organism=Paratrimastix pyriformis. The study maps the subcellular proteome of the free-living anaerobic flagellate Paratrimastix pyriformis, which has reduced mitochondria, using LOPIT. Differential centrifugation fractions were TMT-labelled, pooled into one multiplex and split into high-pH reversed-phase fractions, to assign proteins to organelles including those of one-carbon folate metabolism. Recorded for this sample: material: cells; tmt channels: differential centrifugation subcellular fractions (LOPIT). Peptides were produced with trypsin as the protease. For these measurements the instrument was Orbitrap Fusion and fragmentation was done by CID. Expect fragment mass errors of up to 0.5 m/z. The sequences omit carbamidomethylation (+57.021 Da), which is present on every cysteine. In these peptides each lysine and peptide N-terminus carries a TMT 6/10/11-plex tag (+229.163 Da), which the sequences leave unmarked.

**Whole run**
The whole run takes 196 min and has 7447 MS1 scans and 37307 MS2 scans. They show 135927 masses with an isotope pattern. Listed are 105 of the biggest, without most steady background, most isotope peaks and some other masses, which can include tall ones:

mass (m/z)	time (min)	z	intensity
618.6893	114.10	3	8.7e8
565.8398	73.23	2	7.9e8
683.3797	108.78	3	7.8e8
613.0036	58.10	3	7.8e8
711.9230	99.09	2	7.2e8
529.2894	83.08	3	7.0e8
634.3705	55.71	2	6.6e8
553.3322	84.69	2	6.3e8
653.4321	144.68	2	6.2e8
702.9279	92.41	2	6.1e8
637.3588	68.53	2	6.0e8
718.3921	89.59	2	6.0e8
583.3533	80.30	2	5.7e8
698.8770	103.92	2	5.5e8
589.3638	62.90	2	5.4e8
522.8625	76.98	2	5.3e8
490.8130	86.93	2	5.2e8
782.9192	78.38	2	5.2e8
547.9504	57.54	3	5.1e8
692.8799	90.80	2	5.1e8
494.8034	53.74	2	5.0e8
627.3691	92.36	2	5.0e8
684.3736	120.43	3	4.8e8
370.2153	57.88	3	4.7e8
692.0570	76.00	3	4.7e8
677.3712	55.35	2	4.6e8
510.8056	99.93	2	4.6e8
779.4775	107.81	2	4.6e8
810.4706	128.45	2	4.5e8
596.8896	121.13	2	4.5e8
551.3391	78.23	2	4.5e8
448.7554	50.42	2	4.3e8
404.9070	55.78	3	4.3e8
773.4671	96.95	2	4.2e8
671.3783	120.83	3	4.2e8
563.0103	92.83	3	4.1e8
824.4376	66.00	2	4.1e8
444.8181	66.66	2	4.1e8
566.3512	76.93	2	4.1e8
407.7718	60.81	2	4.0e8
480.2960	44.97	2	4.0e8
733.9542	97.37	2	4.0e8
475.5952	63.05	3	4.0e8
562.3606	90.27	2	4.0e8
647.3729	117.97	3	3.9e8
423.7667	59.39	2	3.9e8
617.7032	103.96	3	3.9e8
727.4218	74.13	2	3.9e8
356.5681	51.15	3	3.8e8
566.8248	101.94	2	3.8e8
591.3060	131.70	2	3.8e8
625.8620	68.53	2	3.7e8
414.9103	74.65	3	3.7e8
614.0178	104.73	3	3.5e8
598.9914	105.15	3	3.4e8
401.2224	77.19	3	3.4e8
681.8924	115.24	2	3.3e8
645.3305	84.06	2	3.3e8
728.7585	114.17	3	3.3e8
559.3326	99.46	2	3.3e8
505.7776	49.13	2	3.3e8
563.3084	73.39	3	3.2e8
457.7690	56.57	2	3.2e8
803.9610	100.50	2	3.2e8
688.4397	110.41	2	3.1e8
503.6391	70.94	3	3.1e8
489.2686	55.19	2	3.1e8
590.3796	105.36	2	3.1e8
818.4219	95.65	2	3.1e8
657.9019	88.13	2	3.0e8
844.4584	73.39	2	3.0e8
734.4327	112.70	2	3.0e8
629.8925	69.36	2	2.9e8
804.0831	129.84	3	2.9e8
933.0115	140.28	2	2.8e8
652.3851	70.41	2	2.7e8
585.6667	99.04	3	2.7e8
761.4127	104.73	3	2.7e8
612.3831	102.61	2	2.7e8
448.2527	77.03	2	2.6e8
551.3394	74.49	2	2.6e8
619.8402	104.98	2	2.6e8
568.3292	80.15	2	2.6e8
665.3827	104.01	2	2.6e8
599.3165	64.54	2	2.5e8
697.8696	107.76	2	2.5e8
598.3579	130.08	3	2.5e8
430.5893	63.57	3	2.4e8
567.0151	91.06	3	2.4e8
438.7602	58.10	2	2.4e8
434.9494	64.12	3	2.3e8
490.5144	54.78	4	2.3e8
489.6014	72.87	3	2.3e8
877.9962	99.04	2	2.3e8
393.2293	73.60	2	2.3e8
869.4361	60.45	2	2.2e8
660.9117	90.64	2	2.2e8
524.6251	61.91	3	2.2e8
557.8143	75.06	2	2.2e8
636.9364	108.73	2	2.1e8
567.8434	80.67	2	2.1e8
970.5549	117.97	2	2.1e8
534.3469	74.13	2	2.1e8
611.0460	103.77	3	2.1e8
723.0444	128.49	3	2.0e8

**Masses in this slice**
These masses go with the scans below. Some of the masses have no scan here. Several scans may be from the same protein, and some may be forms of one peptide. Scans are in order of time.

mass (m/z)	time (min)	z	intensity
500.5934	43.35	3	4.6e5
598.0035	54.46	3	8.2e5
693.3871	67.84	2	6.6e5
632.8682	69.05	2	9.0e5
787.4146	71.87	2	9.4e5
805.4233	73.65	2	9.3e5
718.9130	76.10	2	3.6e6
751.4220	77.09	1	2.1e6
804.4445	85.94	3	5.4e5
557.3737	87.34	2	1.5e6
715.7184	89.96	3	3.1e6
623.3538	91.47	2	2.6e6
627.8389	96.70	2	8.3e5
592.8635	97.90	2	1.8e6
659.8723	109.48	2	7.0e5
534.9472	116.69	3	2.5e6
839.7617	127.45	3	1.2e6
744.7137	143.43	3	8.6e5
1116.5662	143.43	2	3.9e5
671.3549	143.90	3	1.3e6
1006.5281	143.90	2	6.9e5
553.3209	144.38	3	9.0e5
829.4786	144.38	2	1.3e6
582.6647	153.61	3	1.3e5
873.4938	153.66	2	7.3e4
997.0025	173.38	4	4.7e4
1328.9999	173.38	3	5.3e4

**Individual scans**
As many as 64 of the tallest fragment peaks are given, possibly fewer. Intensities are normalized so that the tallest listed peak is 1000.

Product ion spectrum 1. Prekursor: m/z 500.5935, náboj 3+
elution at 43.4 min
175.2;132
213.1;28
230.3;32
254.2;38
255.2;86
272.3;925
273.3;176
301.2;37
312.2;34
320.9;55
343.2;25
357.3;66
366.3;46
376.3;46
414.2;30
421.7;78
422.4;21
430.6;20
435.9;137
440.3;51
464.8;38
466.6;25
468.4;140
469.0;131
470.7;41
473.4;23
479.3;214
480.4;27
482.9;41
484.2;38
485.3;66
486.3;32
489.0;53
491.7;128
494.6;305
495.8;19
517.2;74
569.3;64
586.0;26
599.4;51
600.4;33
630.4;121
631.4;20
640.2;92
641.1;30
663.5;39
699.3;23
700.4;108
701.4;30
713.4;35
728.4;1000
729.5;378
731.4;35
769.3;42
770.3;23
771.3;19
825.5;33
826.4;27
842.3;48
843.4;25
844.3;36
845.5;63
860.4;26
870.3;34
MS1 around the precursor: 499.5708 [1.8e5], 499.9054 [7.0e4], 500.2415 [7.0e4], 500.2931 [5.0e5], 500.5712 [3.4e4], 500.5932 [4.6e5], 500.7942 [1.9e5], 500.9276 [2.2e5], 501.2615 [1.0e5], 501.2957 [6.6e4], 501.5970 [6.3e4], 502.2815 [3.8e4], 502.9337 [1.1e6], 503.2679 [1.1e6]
Peptide call: GETLTEAEQHR
P(correct): 99%
Competing matches: n/a
Source protein: Eukaryotic translation initiation factor 2A (PAPYR_1097, A0ABQ8UXZ4)
Fragment ions: y(1) 175.2 | y(2) 312.2 | y(5)²⁺ 320.9 | y(7)²⁺ 435.9 | y(3) 440.3 | precursor-H2O³⁺ 494.6 | b(3) 517.2 | y(4) 569.3 | b(4) 630.4 | b(4) iso1 631.4 | y(5) 640.2 | y(5) iso1 641.1 | b(5)-H2O 713.4 | b(5) 731.4 | y(6) 769.3 | y(6) iso1 770.3 | b(6) 860.4 | y(7) 870.3

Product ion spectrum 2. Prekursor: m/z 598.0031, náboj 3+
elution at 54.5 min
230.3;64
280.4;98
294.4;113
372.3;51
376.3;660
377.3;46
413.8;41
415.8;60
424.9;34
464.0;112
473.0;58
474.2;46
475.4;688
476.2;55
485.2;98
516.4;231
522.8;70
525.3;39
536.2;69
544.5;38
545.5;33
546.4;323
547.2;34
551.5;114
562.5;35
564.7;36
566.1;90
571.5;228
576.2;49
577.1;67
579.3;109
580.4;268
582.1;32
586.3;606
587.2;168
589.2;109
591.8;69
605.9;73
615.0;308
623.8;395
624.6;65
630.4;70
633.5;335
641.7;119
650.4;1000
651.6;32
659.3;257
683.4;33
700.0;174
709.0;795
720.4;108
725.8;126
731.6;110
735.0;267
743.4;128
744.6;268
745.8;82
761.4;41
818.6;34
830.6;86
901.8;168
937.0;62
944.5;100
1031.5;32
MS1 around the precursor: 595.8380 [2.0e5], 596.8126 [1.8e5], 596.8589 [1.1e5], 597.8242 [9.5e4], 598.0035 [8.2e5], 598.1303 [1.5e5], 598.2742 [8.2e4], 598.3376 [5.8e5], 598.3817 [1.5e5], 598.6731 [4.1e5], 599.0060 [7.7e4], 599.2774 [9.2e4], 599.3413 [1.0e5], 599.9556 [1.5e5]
Peptide call: SGQQLSNSQSAVK
P(correct): 99%
Competing matches: n/a
Source protein: FHA domain-containing protein (PAPYR_3376, A0ABQ8UMF7)
Fragment ions: y(1) 376.3 | y(1) iso1 377.3 | y(6)²⁺ 424.9 | b(7)-H2O²⁺ 464.0 | y(2) 475.4 | y(2) iso1 476.2 | b(8)²⁺ or y(8)-H2O²⁺ 516.4 | y(8)²⁺ 525.3 | y(3) 546.4 | y(3) iso1 547.2 | b(9)-H2O²⁺ 571.5 | b(9)²⁺ 580.4 | y(9)²⁺ 582.1 | b(10)-H2O²⁺ 615.0 | b(10)²⁺ 623.8 | b(4) 630.4 | y(4) 633.5 | b(11)-H2O²⁺ 650.4 | b(11)²⁺ 659.3 | b(12)-H2O²⁺ 700.0 | b(12)²⁺ 709.0 | b(5) 743.4 | y(5) 761.4 | b(6) or y(6)-H2O 830.6 | b(7) 944.5 | b(8) 1031.5

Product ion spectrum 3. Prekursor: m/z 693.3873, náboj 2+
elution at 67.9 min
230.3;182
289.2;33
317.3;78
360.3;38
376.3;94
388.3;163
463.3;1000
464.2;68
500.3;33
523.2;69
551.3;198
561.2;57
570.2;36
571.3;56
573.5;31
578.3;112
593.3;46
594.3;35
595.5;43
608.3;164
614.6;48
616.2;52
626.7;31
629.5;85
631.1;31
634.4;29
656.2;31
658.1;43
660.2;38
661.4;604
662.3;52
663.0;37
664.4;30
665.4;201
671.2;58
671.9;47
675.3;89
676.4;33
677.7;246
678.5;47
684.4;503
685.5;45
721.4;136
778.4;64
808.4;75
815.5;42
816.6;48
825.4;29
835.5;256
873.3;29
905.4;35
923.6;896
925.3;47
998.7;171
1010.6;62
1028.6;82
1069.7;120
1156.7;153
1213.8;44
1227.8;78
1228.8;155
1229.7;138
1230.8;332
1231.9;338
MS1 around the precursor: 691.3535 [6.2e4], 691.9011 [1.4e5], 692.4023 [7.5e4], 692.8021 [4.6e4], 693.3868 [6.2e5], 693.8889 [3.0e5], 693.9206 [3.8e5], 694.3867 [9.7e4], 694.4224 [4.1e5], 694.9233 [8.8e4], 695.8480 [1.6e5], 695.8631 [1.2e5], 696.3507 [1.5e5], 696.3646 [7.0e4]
Peptide call: SAYGLSDSK
P(correct): 99%
Competing matches: n/a
Source protein: Sister chromatid cohesion protein (PAPYR_11851, A0ABQ8U2Y3)
Fragment ions: a(1) 289.2 | b(1) 317.3 | a(2) 360.3 | y(1) 376.3 | b(2) 388.3 | y(2) 463.3 | y(2) iso1 464.2 | a(3) 523.2 | b(3) 551.3 | y(3)-NH3 561.2 | y(3) 578.3 | b(4) 608.3 | y(4) 665.4 | precursor-H2O²⁺ 684.4 | b(5) 721.4 | y(5) 778.4 | b(6) 808.4 | y(6) 835.5 | b(7)-H2O 905.4 | b(7) 923.6 | y(7) 998.7 | b(8) 1010.6 | y(8) 1069.7

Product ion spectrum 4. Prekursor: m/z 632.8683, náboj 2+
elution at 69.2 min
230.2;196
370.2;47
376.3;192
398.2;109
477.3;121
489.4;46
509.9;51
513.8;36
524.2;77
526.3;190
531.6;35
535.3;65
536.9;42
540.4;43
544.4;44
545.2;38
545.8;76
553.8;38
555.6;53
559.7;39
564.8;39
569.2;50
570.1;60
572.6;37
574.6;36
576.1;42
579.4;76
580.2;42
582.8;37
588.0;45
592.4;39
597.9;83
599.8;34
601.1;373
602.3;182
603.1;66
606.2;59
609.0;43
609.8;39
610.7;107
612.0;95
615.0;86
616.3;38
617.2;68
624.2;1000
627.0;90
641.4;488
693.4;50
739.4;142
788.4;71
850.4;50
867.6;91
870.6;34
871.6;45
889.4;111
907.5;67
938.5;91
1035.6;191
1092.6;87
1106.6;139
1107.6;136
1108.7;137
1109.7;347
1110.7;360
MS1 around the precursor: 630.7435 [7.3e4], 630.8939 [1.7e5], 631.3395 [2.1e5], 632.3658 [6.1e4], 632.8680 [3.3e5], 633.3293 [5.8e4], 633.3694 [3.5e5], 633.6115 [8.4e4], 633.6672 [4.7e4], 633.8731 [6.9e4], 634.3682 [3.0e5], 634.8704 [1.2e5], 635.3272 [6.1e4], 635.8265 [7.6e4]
Peptide call: PAQDFTK
P(correct): 99%
Competing matches: n/a
Source protein: FF domain-containing protein (PAPYR_6198, A0ABQ8UIQ2)
Fragment ions: y(1) 376.3 | b(2) 398.2 | y(2) 477.3 | b(3) 526.3 | b(4) 641.4 | y(4) 739.4 | b(5) 788.4 | y(5)-NH3 850.4 | y(5) 867.6 | b(6) 889.4 | y(6) 938.5

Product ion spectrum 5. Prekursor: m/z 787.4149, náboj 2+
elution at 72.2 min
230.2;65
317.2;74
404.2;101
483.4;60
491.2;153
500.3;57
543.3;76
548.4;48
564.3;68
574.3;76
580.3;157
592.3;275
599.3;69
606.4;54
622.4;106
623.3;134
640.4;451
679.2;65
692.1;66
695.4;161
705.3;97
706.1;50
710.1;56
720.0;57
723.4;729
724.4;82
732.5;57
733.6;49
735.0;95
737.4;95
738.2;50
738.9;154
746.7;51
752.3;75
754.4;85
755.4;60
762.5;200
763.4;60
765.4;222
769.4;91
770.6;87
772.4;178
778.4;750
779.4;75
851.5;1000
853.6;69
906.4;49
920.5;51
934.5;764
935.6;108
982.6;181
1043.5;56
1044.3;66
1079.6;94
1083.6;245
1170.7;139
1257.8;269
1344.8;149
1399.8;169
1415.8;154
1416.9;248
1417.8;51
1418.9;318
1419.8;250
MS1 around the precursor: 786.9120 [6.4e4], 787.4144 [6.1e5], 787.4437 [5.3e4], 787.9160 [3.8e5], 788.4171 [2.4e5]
Peptide call: SSSTMPNPPSALR
P(correct): 99%
Competing matches: n/a
Source protein: FHA domain-containing protein (PAPYR_3376, A0ABQ8UMF7)
Fragment ions: b(1) 317.2 | b(2) 404.2 | b(3) 491.2 | y(5) 543.3 | a(4) 564.3 | b(4)-H2O 574.3 | b(4) 592.3 | y(6)-H2O 622.4 | y(6)-NH3 623.3 | y(6) 640.4 | a(5) 695.4 | b(5)-H2O 705.3 | b(5) 723.4 | b(5) iso1 724.4 | y(7)-NH3 737.4 | y(7) 754.4 | precursor-H2O²⁺ 778.4 | y(8) 851.5 | b(7) 934.5 | b(7) iso1 935.6 | y(9) 982.6 | y(10) 1083.6 | y(11) 1170.7 | y(12) 1257.8 | b(12) 1399.8

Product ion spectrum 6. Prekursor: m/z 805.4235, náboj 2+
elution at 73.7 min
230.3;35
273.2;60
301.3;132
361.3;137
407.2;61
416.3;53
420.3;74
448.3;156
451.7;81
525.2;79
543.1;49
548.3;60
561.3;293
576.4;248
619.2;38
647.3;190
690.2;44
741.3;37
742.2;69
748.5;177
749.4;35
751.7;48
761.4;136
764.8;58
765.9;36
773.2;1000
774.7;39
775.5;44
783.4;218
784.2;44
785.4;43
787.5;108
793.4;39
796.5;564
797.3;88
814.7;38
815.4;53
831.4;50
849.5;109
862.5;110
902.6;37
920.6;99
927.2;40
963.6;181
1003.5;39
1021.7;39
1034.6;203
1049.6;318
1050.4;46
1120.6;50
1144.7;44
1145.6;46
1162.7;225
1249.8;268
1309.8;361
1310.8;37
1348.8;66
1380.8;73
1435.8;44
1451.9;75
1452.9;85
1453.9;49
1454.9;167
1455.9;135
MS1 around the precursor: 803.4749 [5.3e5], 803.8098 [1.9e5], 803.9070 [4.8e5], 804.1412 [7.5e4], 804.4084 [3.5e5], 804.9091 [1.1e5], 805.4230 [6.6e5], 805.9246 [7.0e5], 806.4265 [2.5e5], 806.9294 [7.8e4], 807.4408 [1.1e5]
Peptide call: AFQATTAEAEVSR
P(correct): 99%
Competing matches: n/a
Source protein: Sister chromatid cohesion protein (PAPYR_11851, A0ABQ8U2Y3)
Fragment ions: a(1) 273.2 | b(1) 301.3 | y(3) 361.3 | a(2) 420.3 | b(2) 448.3 | a(3) 548.3 | y(5) 561.3 | b(3) 576.4 | b(5) 748.5 | b(5) iso1 749.4 | y(7) 761.4 | precursor-H2O²⁺ 796.5 | b(6) 849.5 | y(8) 862.5 | b(7)-H2O 902.6 | b(7) 920.6 | y(9) 963.6 | a(8) 1021.7 | y(10) 1034.6 | b(8) 1049.6 | b(9) 1120.6 | y(11)-H2O 1144.7 | y(11)-NH3 1145.6 | y(11) 1162.7 | b(10) 1249.8 | y(12) 1309.8 | y(12) iso1 1310.8 | b(11) 1348.8 | b(12) 1435.8

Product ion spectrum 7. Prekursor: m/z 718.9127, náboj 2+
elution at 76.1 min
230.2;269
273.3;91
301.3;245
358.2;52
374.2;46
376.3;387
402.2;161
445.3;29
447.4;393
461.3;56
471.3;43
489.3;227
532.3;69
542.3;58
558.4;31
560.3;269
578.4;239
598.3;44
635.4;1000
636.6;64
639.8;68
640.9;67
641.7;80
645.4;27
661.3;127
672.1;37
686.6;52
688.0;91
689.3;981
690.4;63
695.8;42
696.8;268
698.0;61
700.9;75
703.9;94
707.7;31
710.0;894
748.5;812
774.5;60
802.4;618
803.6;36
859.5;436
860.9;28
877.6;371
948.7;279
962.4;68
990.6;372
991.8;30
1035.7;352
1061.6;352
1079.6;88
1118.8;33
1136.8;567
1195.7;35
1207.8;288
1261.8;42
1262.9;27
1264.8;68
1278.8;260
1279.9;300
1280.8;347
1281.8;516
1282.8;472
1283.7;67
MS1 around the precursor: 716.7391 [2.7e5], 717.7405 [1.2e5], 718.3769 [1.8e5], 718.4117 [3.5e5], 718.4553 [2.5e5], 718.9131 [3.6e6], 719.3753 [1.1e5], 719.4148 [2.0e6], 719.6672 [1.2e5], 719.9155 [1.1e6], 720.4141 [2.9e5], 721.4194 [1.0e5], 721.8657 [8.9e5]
Peptide call: ATSAELGMAK
P(correct): 99%
Competing matches: n/a
Source protein: Eukaryotic translation initiation factor 2A (PAPYR_1097, A0ABQ8UXZ4)
Fragment ions: a(1) 273.3 | b(1) 301.3 | y(1)-H2O 358.2 | a(2) 374.2 | y(1) 376.3 | b(2) 402.2 | y(2) 447.4 | a(3) 461.3 | b(3)-H2O 471.3 | b(3) 489.3 | a(4) 532.3 | b(4)-H2O 542.3 | b(4) 560.3 | y(3) 578.4 | y(4) 635.4 | y(4) iso1 636.6 | b(5) 689.3 | b(5) iso1 690.4 | precursor-H2O²⁺ 710.0 | y(5) 748.5 | a(6) 774.5 | b(6) 802.4 | b(6) iso1 803.6 | b(7) 859.5 | y(6) 877.6 | y(7) 948.7 | b(8) 990.6 | b(8) iso1 991.8 | y(8) 1035.7 | b(9) 1061.6 | y(9)-H2O 1118.8 | y(9) 1136.8

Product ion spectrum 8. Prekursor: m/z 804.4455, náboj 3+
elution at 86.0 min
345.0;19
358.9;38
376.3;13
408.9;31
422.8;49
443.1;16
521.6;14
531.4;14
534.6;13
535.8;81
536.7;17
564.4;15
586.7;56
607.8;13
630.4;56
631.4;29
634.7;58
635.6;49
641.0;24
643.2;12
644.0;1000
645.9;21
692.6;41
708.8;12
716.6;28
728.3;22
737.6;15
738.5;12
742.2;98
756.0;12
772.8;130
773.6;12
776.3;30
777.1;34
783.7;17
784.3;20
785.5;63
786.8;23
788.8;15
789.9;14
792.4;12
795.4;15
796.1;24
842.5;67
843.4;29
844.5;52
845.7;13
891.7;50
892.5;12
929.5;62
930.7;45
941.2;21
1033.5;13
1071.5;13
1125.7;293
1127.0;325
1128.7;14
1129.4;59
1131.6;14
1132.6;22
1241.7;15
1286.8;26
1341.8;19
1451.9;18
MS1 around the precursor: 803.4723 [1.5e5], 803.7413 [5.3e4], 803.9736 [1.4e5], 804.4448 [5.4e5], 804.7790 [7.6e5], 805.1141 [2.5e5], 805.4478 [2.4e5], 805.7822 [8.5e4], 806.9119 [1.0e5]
Peptide call: KEQPETDPVSPDVLATAR
P(correct): 99%
Competing matches: n/a
Source protein: Sister chromatid cohesion protein (PAPYR_11851, A0ABQ8U2Y3)
Fragment ions: b(2)²⁺ 358.9 | b(3)²⁺ 422.8 | b(5)²⁺ 535.8 | y(6) 630.4 | y(6) iso1 631.4 | b(7)²⁺ 644.0 | b(8)²⁺ 692.6 | b(2) 716.6 | y(7)-NH3 728.3 | b(9)²⁺ 742.2 | y(15)²⁺ 784.3 | b(10)²⁺ 785.5 | y(8) 842.5 | y(8) iso1 843.4 | b(3) 844.5 | b(12)²⁺ 891.7 | y(9) 929.5 | b(13)²⁺ 941.2 | y(11) 1125.7 | b(7) 1286.8

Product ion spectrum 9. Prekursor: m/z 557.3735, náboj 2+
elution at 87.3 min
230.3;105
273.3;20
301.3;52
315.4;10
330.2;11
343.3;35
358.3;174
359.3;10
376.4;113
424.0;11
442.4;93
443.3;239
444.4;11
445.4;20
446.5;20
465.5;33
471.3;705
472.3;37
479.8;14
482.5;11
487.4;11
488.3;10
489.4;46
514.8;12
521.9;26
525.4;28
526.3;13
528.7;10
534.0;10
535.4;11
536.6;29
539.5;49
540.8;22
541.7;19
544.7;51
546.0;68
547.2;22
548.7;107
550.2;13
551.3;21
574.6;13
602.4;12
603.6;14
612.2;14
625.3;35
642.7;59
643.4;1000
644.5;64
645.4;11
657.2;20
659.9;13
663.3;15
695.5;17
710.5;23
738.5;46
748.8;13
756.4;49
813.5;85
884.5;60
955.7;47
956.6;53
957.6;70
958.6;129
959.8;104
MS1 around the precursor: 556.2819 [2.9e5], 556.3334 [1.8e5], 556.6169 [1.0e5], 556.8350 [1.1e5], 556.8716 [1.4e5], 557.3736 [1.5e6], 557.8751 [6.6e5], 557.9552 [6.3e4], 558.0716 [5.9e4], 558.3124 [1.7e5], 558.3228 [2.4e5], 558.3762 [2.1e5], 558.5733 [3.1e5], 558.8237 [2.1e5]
Peptide call: AGIPGLK
P(correct): 90%
Competing matches: AGLPGLK 10%
These differ only by I and L, which have the same mass.
Source protein: FF domain-containing protein (PAPYR_6198, A0ABQ8UIQ2)
Fragment ions for the leading candidate: b(1) 301.3 | b(2) 358.3 | y(1) 376.4 | a(3) 443.3 | b(3) 471.3 | y(2) 489.4 | precursor-H2O²⁺ 548.7 | b(5) 625.3 | y(4) 643.4 | y(4) iso1 644.5 | a(6) 710.5 | b(6) 738.5 | y(6) 813.5

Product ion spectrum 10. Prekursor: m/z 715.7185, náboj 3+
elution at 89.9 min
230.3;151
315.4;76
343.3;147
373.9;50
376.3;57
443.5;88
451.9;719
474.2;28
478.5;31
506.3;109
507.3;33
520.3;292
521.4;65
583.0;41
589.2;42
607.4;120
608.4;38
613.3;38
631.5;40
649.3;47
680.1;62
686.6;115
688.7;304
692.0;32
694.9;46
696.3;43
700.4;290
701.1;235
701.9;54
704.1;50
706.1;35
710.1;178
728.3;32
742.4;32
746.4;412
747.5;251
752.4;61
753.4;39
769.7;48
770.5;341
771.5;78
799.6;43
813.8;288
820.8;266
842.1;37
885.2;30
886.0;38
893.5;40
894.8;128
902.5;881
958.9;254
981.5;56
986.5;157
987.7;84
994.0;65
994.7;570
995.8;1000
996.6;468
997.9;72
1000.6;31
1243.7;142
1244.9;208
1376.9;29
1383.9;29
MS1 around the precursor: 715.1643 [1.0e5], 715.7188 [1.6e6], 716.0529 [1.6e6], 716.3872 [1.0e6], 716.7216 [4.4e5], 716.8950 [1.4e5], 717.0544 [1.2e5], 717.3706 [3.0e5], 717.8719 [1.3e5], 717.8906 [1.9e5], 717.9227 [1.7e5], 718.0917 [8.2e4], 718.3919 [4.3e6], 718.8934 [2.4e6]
Peptide call: LYTYPNFDRPEGSK
P(correct): 99%
Competing matches: n/a
Source protein: Eukaryotic translation initiation factor 2A (PAPYR_1097, A0ABQ8UXZ4)
Fragment ions: b(1) 343.3 | y(1) 376.3 | y(6)²⁺ 451.9 | b(2) 506.3 | b(2) iso1 507.3 | y(3) 520.3 | y(3) iso1 521.4 | y(8)²⁺ 583.0 | b(3) 607.4 | b(3) iso1 608.4 | b(8)-H2O²⁺ 613.3 | y(4) 649.3 | y(10)²⁺ 688.7 | b(9)²⁺ 700.4 | precursor-H2O³⁺ 710.1 | a(4) 742.4 | y(5) 746.4 | y(5) iso1 747.5 | b(4)-H2O 752.4 | b(11)²⁺ 813.8 | y(12)²⁺ 820.8 | b(12)²⁺ 842.1 | y(6) 902.5 | b(6) 981.5 | y(7)-NH3 1000.6 | b(8) 1243.7

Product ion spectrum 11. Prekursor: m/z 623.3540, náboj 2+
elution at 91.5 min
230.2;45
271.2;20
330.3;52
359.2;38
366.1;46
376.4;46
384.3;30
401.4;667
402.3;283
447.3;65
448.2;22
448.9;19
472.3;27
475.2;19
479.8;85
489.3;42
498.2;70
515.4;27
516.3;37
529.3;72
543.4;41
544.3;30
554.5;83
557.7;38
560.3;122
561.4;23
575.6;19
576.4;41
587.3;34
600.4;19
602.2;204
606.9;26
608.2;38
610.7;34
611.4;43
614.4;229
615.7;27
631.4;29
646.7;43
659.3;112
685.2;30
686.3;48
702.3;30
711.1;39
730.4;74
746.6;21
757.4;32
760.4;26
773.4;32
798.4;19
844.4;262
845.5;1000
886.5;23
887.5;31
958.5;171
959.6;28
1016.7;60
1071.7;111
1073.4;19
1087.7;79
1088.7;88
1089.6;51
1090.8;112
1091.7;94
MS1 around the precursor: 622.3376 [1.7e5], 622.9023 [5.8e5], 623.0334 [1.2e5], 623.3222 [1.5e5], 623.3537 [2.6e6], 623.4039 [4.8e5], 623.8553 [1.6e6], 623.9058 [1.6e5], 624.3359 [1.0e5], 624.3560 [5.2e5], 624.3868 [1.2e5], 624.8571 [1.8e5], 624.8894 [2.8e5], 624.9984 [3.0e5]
Peptide call: GDSAVADLIR
P(correct): 99%
Competing matches: n/a
Source protein: Eukaryotic translation initiation factor 2A (PAPYR_1097, A0ABQ8UXZ4)
Fragment ions: y(2)-NH3 271.2 | y(3) 401.4 | b(3) 489.3 | y(4) 516.3 | b(4) 560.3 | b(4) iso1 561.4 | y(5) 587.3 | precursor-H2O²⁺ 614.4 | a(5) 631.4 | b(5) 659.3 | y(6) 686.3 | b(6) 730.4 | y(7) 757.4 | y(8) 844.4 | b(7) 845.5 | b(8) 958.5 | b(9) 1071.7

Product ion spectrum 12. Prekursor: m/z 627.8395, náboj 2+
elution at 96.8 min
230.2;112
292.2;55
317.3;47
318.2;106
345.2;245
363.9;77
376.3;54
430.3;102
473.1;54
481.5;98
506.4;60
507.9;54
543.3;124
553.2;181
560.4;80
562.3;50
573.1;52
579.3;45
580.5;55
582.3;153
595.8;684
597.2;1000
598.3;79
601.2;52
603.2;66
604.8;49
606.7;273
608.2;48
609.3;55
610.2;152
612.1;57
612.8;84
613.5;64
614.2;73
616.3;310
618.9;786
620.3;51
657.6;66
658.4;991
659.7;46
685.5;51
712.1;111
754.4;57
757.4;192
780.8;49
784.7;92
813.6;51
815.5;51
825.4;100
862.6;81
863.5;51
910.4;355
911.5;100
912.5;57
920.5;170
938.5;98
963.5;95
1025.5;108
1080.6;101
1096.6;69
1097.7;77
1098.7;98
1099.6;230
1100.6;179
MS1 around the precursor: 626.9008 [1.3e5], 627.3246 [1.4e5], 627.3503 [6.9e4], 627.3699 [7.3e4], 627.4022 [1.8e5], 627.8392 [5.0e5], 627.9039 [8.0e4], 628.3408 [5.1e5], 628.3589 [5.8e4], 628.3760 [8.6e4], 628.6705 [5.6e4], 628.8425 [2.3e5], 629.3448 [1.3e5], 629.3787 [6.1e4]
Peptide call: SLLDVYCR
P(correct): 98%
Competing matches: n/a
Source protein: Sister chromatid cohesion protein (PAPYR_11851, A0ABQ8U2Y3)
Fragment ions: y(2)-NH3 318.2 | b(2) 430.3 | b(3) 543.3 | y(4)-H2O 579.3 | y(4) 597.2 | y(4) iso1 598.3 | precursor-H2O²⁺ 618.9 | b(4) 658.4 | y(5) 712.1 | b(5) 757.4 | y(6) 825.4 | b(6) 920.5 | y(7) 938.5 | b(7) 1080.6

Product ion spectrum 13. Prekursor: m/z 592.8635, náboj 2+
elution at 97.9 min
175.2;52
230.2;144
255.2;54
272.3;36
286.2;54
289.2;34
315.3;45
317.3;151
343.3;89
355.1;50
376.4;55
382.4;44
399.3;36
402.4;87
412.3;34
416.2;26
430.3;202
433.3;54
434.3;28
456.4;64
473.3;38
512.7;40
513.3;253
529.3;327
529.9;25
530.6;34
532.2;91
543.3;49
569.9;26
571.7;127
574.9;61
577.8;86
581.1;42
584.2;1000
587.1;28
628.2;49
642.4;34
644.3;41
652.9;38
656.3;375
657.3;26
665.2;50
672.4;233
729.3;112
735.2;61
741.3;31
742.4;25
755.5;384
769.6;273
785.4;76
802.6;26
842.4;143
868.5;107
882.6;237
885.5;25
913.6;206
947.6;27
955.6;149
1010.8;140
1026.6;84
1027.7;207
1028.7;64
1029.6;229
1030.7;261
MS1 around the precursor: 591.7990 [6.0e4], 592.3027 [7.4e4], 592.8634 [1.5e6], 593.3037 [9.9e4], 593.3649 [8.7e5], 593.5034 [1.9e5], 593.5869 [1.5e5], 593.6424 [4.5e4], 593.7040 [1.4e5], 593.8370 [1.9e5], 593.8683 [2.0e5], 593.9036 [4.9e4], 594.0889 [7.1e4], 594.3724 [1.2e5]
Peptide call: LLSELQPR
P(correct): 95%
Competing matches: n/a
Source protein: Sister chromatid cohesion protein (PAPYR_11851, A0ABQ8U2Y3)
Fragment ions: y(1) 175.2 | y(2)-NH3 255.2 | y(2) 272.3 | a(1) 315.3 | b(1) 343.3 | b(2) 456.4 | y(4) 513.3 | b(3) 543.3 | precursor-H2O²⁺ 584.2 | y(5) 642.4 | b(4) 672.4 | y(6) 729.3 | b(5) 785.4 | y(7) 842.4 | a(6) 885.5 | b(6) 913.6 | b(7) 1010.8

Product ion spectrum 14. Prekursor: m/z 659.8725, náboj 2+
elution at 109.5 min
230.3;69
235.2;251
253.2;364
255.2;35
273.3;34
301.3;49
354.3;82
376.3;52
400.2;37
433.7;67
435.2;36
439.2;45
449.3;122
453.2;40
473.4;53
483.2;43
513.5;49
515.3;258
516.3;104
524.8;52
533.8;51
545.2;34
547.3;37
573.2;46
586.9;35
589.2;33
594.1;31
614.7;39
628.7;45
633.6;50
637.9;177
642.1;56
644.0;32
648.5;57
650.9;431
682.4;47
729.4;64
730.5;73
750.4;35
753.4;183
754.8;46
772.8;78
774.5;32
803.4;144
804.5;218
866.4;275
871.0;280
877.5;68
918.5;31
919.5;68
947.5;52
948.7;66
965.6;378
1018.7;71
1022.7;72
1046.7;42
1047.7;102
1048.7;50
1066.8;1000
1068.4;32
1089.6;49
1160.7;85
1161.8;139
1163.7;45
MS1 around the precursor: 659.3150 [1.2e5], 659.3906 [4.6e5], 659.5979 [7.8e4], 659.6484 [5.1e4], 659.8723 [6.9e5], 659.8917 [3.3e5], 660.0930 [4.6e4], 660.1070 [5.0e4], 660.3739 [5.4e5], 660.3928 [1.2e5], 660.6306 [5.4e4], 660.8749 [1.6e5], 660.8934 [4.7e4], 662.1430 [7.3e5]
Peptide call: YFAAAIVTPH
P(correct): 99%
Competing matches: n/a
Source protein: Eukaryotic translation initiation factor 2A (PAPYR_1097, A0ABQ8UXZ4)
Fragment ions: y(2)-H2O 235.2 | y(2) 253.2 | y(3) 354.3 | y(4)-H2O 435.2 | y(4) 453.2 | precursor-H2O²⁺ 650.9 | b(4) 682.4 | b(5) 753.4 | b(6) 866.4 | b(7)-H2O 947.5 | b(7) 965.6 | b(8) 1066.8 | b(9) 1163.7

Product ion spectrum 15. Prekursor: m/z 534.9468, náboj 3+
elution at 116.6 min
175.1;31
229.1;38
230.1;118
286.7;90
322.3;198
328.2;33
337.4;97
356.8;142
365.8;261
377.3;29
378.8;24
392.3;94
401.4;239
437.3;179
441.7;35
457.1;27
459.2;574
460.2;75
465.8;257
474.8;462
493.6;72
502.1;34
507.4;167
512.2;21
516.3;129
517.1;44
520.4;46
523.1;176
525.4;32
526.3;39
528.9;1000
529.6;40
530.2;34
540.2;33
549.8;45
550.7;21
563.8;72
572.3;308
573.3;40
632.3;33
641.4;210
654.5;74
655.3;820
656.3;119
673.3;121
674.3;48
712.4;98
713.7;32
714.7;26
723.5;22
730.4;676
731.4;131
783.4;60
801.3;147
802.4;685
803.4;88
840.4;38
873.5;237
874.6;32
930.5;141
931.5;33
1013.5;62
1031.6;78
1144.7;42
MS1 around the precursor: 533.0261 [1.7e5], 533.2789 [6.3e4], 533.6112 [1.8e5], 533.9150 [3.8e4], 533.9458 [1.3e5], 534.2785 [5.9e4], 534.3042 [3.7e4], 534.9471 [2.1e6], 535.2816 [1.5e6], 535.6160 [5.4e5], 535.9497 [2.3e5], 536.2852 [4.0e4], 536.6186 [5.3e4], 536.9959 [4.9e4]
Peptide call: FYDFAGTLHFR
P(correct): 99%
Competing matches: n/a
Source protein: Sister chromatid cohesion protein (PAPYR_11851, A0ABQ8U2Y3)
Fragment ions: y(1) 175.1 | y(3)²⁺ 230.1 | y(4)²⁺ 286.7 | y(2) 322.3 | y(5)²⁺ 337.4 | y(6)-H2O²⁺ 356.8 | y(6)²⁺ 365.8 | b(1) 377.3 | y(7)-H2O²⁺ 392.3 | y(7)²⁺ 401.4 | b(5)²⁺ 437.3 | y(3) 459.2 | y(3) iso1 460.2 | b(6)²⁺ or y(8)-H2O²⁺ 465.8 | y(8)²⁺ 474.8 | b(7)-H2O²⁺ 507.4 | a(2) 512.2 | b(7)²⁺ 516.3 | precursor-H2O³⁺ 528.9 | b(2) 540.2 | b(8)-H2O²⁺ 563.8 | y(4) 572.3 | y(4) iso1 573.3 | b(9)²⁺ 641.4 | b(3) 655.3 | b(3) iso1 656.3 | y(5) 673.3 | y(5) iso1 674.3 | y(6)-H2O 712.4 | y(6) 730.4 | y(6) iso1 731.4 | y(7)-H2O 783.4 | y(7) 801.3 | b(4) 802.4 | b(4) iso1 803.4 | b(5) 873.5 | b(5) iso1 874.6 | b(6) 930.5 | b(6) iso1 931.5 | b(7)-H2O 1013.5 | b(7) 1031.6 | b(8) 1144.7

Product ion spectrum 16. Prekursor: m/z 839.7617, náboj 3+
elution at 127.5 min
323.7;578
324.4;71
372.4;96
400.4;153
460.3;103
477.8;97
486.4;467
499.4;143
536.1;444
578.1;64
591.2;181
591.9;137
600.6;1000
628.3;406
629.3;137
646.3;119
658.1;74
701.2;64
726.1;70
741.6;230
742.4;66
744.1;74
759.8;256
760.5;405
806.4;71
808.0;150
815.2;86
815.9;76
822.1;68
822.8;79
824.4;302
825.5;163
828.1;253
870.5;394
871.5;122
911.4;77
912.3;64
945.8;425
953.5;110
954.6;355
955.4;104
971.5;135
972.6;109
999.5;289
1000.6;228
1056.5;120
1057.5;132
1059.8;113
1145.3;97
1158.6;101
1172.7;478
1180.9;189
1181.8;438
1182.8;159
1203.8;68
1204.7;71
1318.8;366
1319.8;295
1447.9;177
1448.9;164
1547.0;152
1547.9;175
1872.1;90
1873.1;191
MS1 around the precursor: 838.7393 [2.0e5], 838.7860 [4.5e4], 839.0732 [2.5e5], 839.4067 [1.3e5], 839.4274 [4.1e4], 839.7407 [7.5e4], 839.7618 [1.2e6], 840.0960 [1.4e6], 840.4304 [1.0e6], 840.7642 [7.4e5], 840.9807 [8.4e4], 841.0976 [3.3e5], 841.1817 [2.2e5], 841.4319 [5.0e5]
Peptide call: GLVELEEGFDEVPLDADRER
P(correct): 99%
Competing matches: n/a
Source protein: FF domain-containing protein (PAPYR_6198, A0ABQ8UIQ2)
Fragment ions: y(5)²⁺ 323.7 | a(2) 372.4 | b(2) 400.4 | y(3) 460.3 | y(8)²⁺ 486.4 | b(3) 499.4 | y(9)²⁺ 536.1 | y(10)²⁺ 600.6 | b(4) 628.3 | b(4) iso1 629.3 | y(5) 646.3 | y(11)²⁺ 658.1 | b(5) 741.6 | b(5) iso1 742.4 | y(13)²⁺ 759.8 | b(13)²⁺ 822.8 | y(14)²⁺ 824.4 | b(6) 870.5 | b(6) iso1 871.5 | y(16)²⁺ 945.8 | y(8)-H2O 953.5 | y(8)-NH3 954.6 | y(8)-NH3 iso1 955.4 | y(8) 971.5 | b(7) 999.5 | b(7) iso1 1000.6 | b(8) 1056.5 | y(18)²⁺ 1059.8 | b(9) 1203.8 | b(10) 1318.8 | b(10) iso1 1319.8 | b(11) 1447.9 | b(11) iso1 1448.9 | b(12) 1547.0 | b(12) iso1 1547.9 | b(15) 1872.1

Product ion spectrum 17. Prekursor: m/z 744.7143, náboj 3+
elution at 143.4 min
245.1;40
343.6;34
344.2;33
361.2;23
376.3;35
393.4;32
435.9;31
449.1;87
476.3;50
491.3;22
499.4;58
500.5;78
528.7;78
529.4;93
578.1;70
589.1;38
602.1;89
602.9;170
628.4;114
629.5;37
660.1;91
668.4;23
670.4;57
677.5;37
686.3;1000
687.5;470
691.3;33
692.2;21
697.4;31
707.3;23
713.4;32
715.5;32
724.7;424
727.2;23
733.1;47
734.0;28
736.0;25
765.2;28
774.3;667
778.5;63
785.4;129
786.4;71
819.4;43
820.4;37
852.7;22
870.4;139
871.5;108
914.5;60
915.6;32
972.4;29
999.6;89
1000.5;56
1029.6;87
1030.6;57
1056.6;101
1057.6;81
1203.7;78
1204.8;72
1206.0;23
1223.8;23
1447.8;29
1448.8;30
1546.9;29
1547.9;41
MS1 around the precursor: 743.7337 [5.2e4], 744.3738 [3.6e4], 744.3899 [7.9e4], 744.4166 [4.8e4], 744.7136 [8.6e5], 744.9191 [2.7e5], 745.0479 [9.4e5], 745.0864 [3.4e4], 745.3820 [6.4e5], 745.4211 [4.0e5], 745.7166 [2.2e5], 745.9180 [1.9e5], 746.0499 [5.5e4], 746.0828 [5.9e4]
Against scan 16, this peptide measures about 285.14 Da lighter. The peaks in common include that scan's b(3), b(4), b(7), b(8), b(9), b(11) and b(12). Moved by the same mass: that scan's y(5) to 361.2 (y(3) here), y(8) to 686.3 (y(6) here).
Peptide call: GLVELEEGFDEVPLDADR
P(correct): 99%
Competing matches: n/a
Source protein: FF domain-containing protein (PAPYR_6198, A0ABQ8UIQ2)
Fragment ions: y(3) 361.2 | y(4) 476.3 | b(3) 499.4 | b(9)²⁺ 602.1 | b(4) 628.4 | b(4) iso1 629.5 | b(10)²⁺ 660.1 | y(6)-H2O 668.4 | y(6) 686.3 | b(11)-H2O²⁺ 715.5 | b(11)²⁺ 724.7 | b(12)²⁺ 774.3 | y(7) 785.4 | y(7) iso1 786.4 | b(6) or b(14)-H2O²⁺ 870.4 | y(8) 914.5 | y(8) iso1 915.6 | b(7) 999.6 | b(7) iso1 1000.5 | b(17)²⁺ or y(9) 1029.6 | b(8) 1056.6 | b(8) iso1 1057.6 | b(9) 1203.7 | b(9) iso1 1204.8 | b(11) 1447.8 | b(11) iso1 1448.8 | b(12) 1546.9

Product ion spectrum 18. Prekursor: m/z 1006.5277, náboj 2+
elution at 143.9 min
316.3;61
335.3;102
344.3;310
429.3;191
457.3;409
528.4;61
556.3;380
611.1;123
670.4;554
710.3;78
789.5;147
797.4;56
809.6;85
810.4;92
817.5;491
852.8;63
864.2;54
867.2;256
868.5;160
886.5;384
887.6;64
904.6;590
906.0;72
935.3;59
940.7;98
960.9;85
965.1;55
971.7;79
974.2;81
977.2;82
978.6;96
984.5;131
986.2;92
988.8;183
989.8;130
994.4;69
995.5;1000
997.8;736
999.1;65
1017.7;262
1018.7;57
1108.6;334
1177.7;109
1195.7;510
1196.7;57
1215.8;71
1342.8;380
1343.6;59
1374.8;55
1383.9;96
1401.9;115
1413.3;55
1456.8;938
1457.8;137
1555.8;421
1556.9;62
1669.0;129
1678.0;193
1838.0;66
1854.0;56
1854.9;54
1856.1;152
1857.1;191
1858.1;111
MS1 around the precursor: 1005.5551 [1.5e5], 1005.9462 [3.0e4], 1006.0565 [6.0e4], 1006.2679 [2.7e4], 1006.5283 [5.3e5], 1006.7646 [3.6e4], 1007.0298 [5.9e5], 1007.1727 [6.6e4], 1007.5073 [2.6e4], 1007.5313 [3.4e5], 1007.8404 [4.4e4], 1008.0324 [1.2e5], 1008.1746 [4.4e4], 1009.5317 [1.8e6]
Peptide call: NLVNFSLPTSVFECR
P(correct): 99%
Competing matches: n/a
Source protein: Sister chromatid cohesion protein (PAPYR_11851, A0ABQ8U2Y3)
Fragment ions: a(1) 316.3 | y(2) 335.3 | b(1) 344.3 | a(2) 429.3 | b(2) 457.3 | a(3) 528.4 | b(3) 556.3 | y(4) 611.1 | b(4) 670.4 | y(5) 710.3 | a(5) 789.5 | y(6) 797.4 | b(5) 817.5 | b(6)-H2O 886.5 | b(6) 904.6 | y(8) 995.5 | precursor-H2O²⁺ 997.8 | b(7) 1017.7 | b(7) iso1 1018.7 | y(9) 1108.6 | y(10)-H2O 1177.7 | y(10) 1195.7 | y(10) iso1 1196.7 | b(9) 1215.8 | y(11) 1342.8 | y(11) iso1 1343.6 | b(11)-H2O 1383.9 | b(11) 1401.9 | y(12) 1456.8 | y(12) iso1 1457.8 | y(13) 1555.8 | y(13) iso1 1556.9 | y(14) 1669.0 | b(13) 1678.0 | b(14) 1838.0

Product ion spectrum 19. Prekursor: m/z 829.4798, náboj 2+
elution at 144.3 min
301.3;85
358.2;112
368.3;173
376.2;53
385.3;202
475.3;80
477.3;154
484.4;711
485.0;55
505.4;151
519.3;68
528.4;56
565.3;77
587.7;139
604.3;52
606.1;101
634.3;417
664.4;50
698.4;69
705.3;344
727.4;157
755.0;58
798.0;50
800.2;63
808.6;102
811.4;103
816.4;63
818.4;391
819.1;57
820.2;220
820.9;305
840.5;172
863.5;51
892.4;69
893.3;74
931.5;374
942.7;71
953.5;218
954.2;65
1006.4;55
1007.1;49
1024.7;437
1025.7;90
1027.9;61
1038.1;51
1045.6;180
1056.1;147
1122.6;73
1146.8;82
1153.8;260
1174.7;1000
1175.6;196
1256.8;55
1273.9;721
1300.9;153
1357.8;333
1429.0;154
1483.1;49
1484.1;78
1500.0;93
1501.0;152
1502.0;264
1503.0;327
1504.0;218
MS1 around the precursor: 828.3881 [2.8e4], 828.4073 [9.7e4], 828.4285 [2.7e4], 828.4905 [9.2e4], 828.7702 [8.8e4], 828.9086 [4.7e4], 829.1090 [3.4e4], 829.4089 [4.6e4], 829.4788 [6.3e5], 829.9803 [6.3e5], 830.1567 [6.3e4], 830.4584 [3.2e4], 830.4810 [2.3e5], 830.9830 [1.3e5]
Peptide call: AGFEALLNEVPLR
P(correct): 99%
Competing matches: n/a
Source protein: FF domain-containing protein (PAPYR_6198, A0ABQ8UIQ2)
Fragment ions: b(1) 301.3 | b(2) 358.2 | y(3)-NH3 368.3 | y(3) 385.3 | a(3) 477.3 | y(4) 484.4 | b(3) 505.4 | b(4) 634.3 | b(5) 705.3 | y(6) 727.4 | b(6) 818.4 | precursor-H2O²⁺ 820.9 | y(7) 840.5 | b(7) 931.5 | y(8) 953.5 | y(9) 1024.7 | y(9) iso1 1025.7 | b(8) 1045.6 | y(10) 1153.8 | b(9) 1174.7 | b(9) iso1 1175.6 | b(10)-NH3 1256.8 | b(10) 1273.9 | y(11) 1300.9 | y(12) 1357.8

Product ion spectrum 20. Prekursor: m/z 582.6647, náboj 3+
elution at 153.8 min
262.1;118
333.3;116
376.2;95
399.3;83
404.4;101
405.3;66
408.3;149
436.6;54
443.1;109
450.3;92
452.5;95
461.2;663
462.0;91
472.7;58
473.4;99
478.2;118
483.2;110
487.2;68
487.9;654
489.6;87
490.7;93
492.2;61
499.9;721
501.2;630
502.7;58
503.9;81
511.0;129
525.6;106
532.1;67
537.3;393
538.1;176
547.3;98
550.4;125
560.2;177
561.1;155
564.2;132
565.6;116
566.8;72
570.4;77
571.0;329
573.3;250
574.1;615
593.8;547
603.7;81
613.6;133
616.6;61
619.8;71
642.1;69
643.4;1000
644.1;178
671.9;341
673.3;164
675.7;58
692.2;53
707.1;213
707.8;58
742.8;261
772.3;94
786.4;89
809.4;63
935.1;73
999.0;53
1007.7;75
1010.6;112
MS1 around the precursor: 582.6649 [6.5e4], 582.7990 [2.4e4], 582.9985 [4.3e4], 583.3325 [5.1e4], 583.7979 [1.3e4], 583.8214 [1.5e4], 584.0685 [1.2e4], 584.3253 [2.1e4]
Peptide call: TLQEAMAVLVGAASR
P(correct): 99%
Competing matches: n/a
Source protein: Beta lactamase (PAPYR_910, A0ABQ8UV90)
Fragment ions: y(2) 262.1 | y(3) 333.3 | y(4) 404.4 | y(5) 461.2 | y(5) iso1 462.0 | y(10)²⁺ or b(7)²⁺ 487.9 | b(8)²⁺ 537.3 | y(6) 560.2 | b(9)²⁺ 593.8 | b(10)²⁺ 643.4 | b(11)²⁺ 671.9 | y(7) 673.3 | b(13)²⁺ 742.8 | b(5) or y(8) 772.3 | b(14)²⁺ 786.4

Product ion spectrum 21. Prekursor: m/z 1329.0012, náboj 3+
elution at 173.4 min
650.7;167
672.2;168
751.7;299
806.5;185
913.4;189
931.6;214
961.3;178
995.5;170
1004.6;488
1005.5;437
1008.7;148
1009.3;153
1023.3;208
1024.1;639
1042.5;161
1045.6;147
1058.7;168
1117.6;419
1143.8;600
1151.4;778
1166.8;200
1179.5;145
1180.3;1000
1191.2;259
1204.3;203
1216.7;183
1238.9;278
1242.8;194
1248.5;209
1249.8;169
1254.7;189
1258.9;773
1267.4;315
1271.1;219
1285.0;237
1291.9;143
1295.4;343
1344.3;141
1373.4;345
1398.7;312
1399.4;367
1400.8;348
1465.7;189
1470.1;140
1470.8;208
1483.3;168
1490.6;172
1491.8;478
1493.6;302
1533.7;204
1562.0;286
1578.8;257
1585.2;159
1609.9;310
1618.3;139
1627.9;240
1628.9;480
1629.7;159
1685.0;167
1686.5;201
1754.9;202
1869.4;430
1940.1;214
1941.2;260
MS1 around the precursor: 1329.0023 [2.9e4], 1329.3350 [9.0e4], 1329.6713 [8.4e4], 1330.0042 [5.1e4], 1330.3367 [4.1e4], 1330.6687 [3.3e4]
Peptide call: DFCVLGSSFGVASAGPSAGPSLNSPYLLSIDQTLDGR
P(correct): 90%
Competing matches: n/a
Source protein: Ribosomal RNA processing protein 36 (PAPYR_2687, A0ABQ8UNV0)
Fragment ions: y(9) 1004.6 | b(7) 1008.7 | y(10) 1117.6 | y(22)²⁺ 1151.4 | y(23)²⁺ 1179.5 | b(9) 1242.8 | b(24)²⁺ 1248.5 | y(25)-H2O²⁺ 1249.8 | y(25)²⁺ 1258.9 | b(11) 1398.7 | b(14)-H2O 1609.9 | y(33)²⁺ 1618.3 | b(14) 1627.9 | b(15) 1685.0 | b(18) 1940.1 | b(18) iso1 1941.2

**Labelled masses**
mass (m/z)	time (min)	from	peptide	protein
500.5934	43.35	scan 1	GETLTEAEQHR	Eukaryotic translation initiation factor 2A (A0ABQ8UXZ4)
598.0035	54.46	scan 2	SGQQLSNSQSAVK	FHA domain-containing protein (A0ABQ8UMF7)
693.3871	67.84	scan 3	SAYGLSDSK	Sister chromatid cohesion protein (A0ABQ8U2Y3)
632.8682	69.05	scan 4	PAQDFTK	FF domain-containing protein (A0ABQ8UIQ2)
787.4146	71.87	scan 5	SSSTMPNPPSALR	FHA domain-containing protein (A0ABQ8UMF7)
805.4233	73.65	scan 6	AFQATTAEAEVSR	Sister chromatid cohesion protein (A0ABQ8U2Y3)
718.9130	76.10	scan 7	ATSAELGMAK	Eukaryotic translation initiation factor 2A (A0ABQ8UXZ4)
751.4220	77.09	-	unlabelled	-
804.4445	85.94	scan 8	KEQPETDPVSPDVLATAR	Sister chromatid cohesion protein (A0ABQ8U2Y3)
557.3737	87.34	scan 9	AGIPGLK	FF domain-containing protein (A0ABQ8UIQ2)
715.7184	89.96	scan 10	LYTYPNFDRPEGSK	Eukaryotic translation initiation factor 2A (A0ABQ8UXZ4)
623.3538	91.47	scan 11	GDSAVADLIR	Eukaryotic translation initiation factor 2A (A0ABQ8UXZ4)
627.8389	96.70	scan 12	SLLDVYCR	Sister chromatid cohesion protein (A0ABQ8U2Y3)
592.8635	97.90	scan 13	LLSELQPR	Sister chromatid cohesion protein (A0ABQ8U2Y3)
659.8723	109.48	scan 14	YFAAAIVTPH	Eukaryotic translation initiation factor 2A (A0ABQ8UXZ4)
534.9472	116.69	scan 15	FYDFAGTLHFR	Sister chromatid cohesion protein (A0ABQ8U2Y3)
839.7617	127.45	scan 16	GLVELEEGFDEVPLDADRER	FF domain-containing protein (A0ABQ8UIQ2)
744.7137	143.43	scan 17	GLVELEEGFDEVPLDADR	FF domain-containing protein (A0ABQ8UIQ2)
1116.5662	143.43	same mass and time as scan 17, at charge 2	GLVELEEGFDEVPLDADR	FF domain-containing protein (A0ABQ8UIQ2)
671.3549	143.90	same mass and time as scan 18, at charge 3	NLVNFSLPTSVFECR	Sister chromatid cohesion protein (A0ABQ8U2Y3)
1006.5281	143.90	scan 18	NLVNFSLPTSVFECR	Sister chromatid cohesion protein (A0ABQ8U2Y3)
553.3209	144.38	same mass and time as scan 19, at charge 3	AGFEALLNEVPLR	FF domain-containing protein (A0ABQ8UIQ2)
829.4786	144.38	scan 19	AGFEALLNEVPLR	FF domain-containing protein (A0ABQ8UIQ2)
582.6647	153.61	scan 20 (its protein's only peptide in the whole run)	TLQEAMAVLVGAASR	Beta lactamase (A0ABQ8UV90) (rests on one peptide)
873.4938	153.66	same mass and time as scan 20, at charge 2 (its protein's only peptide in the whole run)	TLQEAMAVLVGAASR	Beta lactamase (A0ABQ8UV90) (rests on one peptide)
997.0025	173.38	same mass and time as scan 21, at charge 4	DFCVLGSSFGVASAGPSAGPSLNSPYLLSIDQTLDGR	Ribosomal RNA processing protein 36 (A0ABQ8UNV0)
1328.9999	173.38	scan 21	DFCVLGSSFGVASAGPSAGPSLNSPYLLSIDQTLDGR	Ribosomal RNA processing protein 36 (A0ABQ8UNV0)

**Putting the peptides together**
- Scans 1, 7, 10, 11 and 14: 5 peptides of Eukaryotic translation initiation factor 2A (PAPYR_1097, A0ABQ8UXZ4). These scans cover residues 220-233, 238-247, 464-473, 561-570 and 757-767 of its 790 residues.
- Scans 2 and 5: 2 peptides of FHA domain-containing protein (PAPYR_3376, A0ABQ8UMF7). These scans cover residues 211-223 and 516-528 of its 1572 residues.
- Scans 3, 6, 8, 12, 13, 15 and 18: 7 peptides of Sister chromatid cohesion protein (PAPYR_11851, A0ABQ8U2Y3). These scans cover residues 1453-1465, 1562-1569, 1887-1894, 1903-1920, 1937-1945, 2197-2211 and 2356-2366 of its 2592 residues.
- Scans 4, 9, 16, 17 and 19: 5 peptides of FF domain-containing protein (PAPYR_6198, A0ABQ8UIQ2). These scans cover residues 147-153, 210-222, 284-290 and 443-462 of its 540 residues.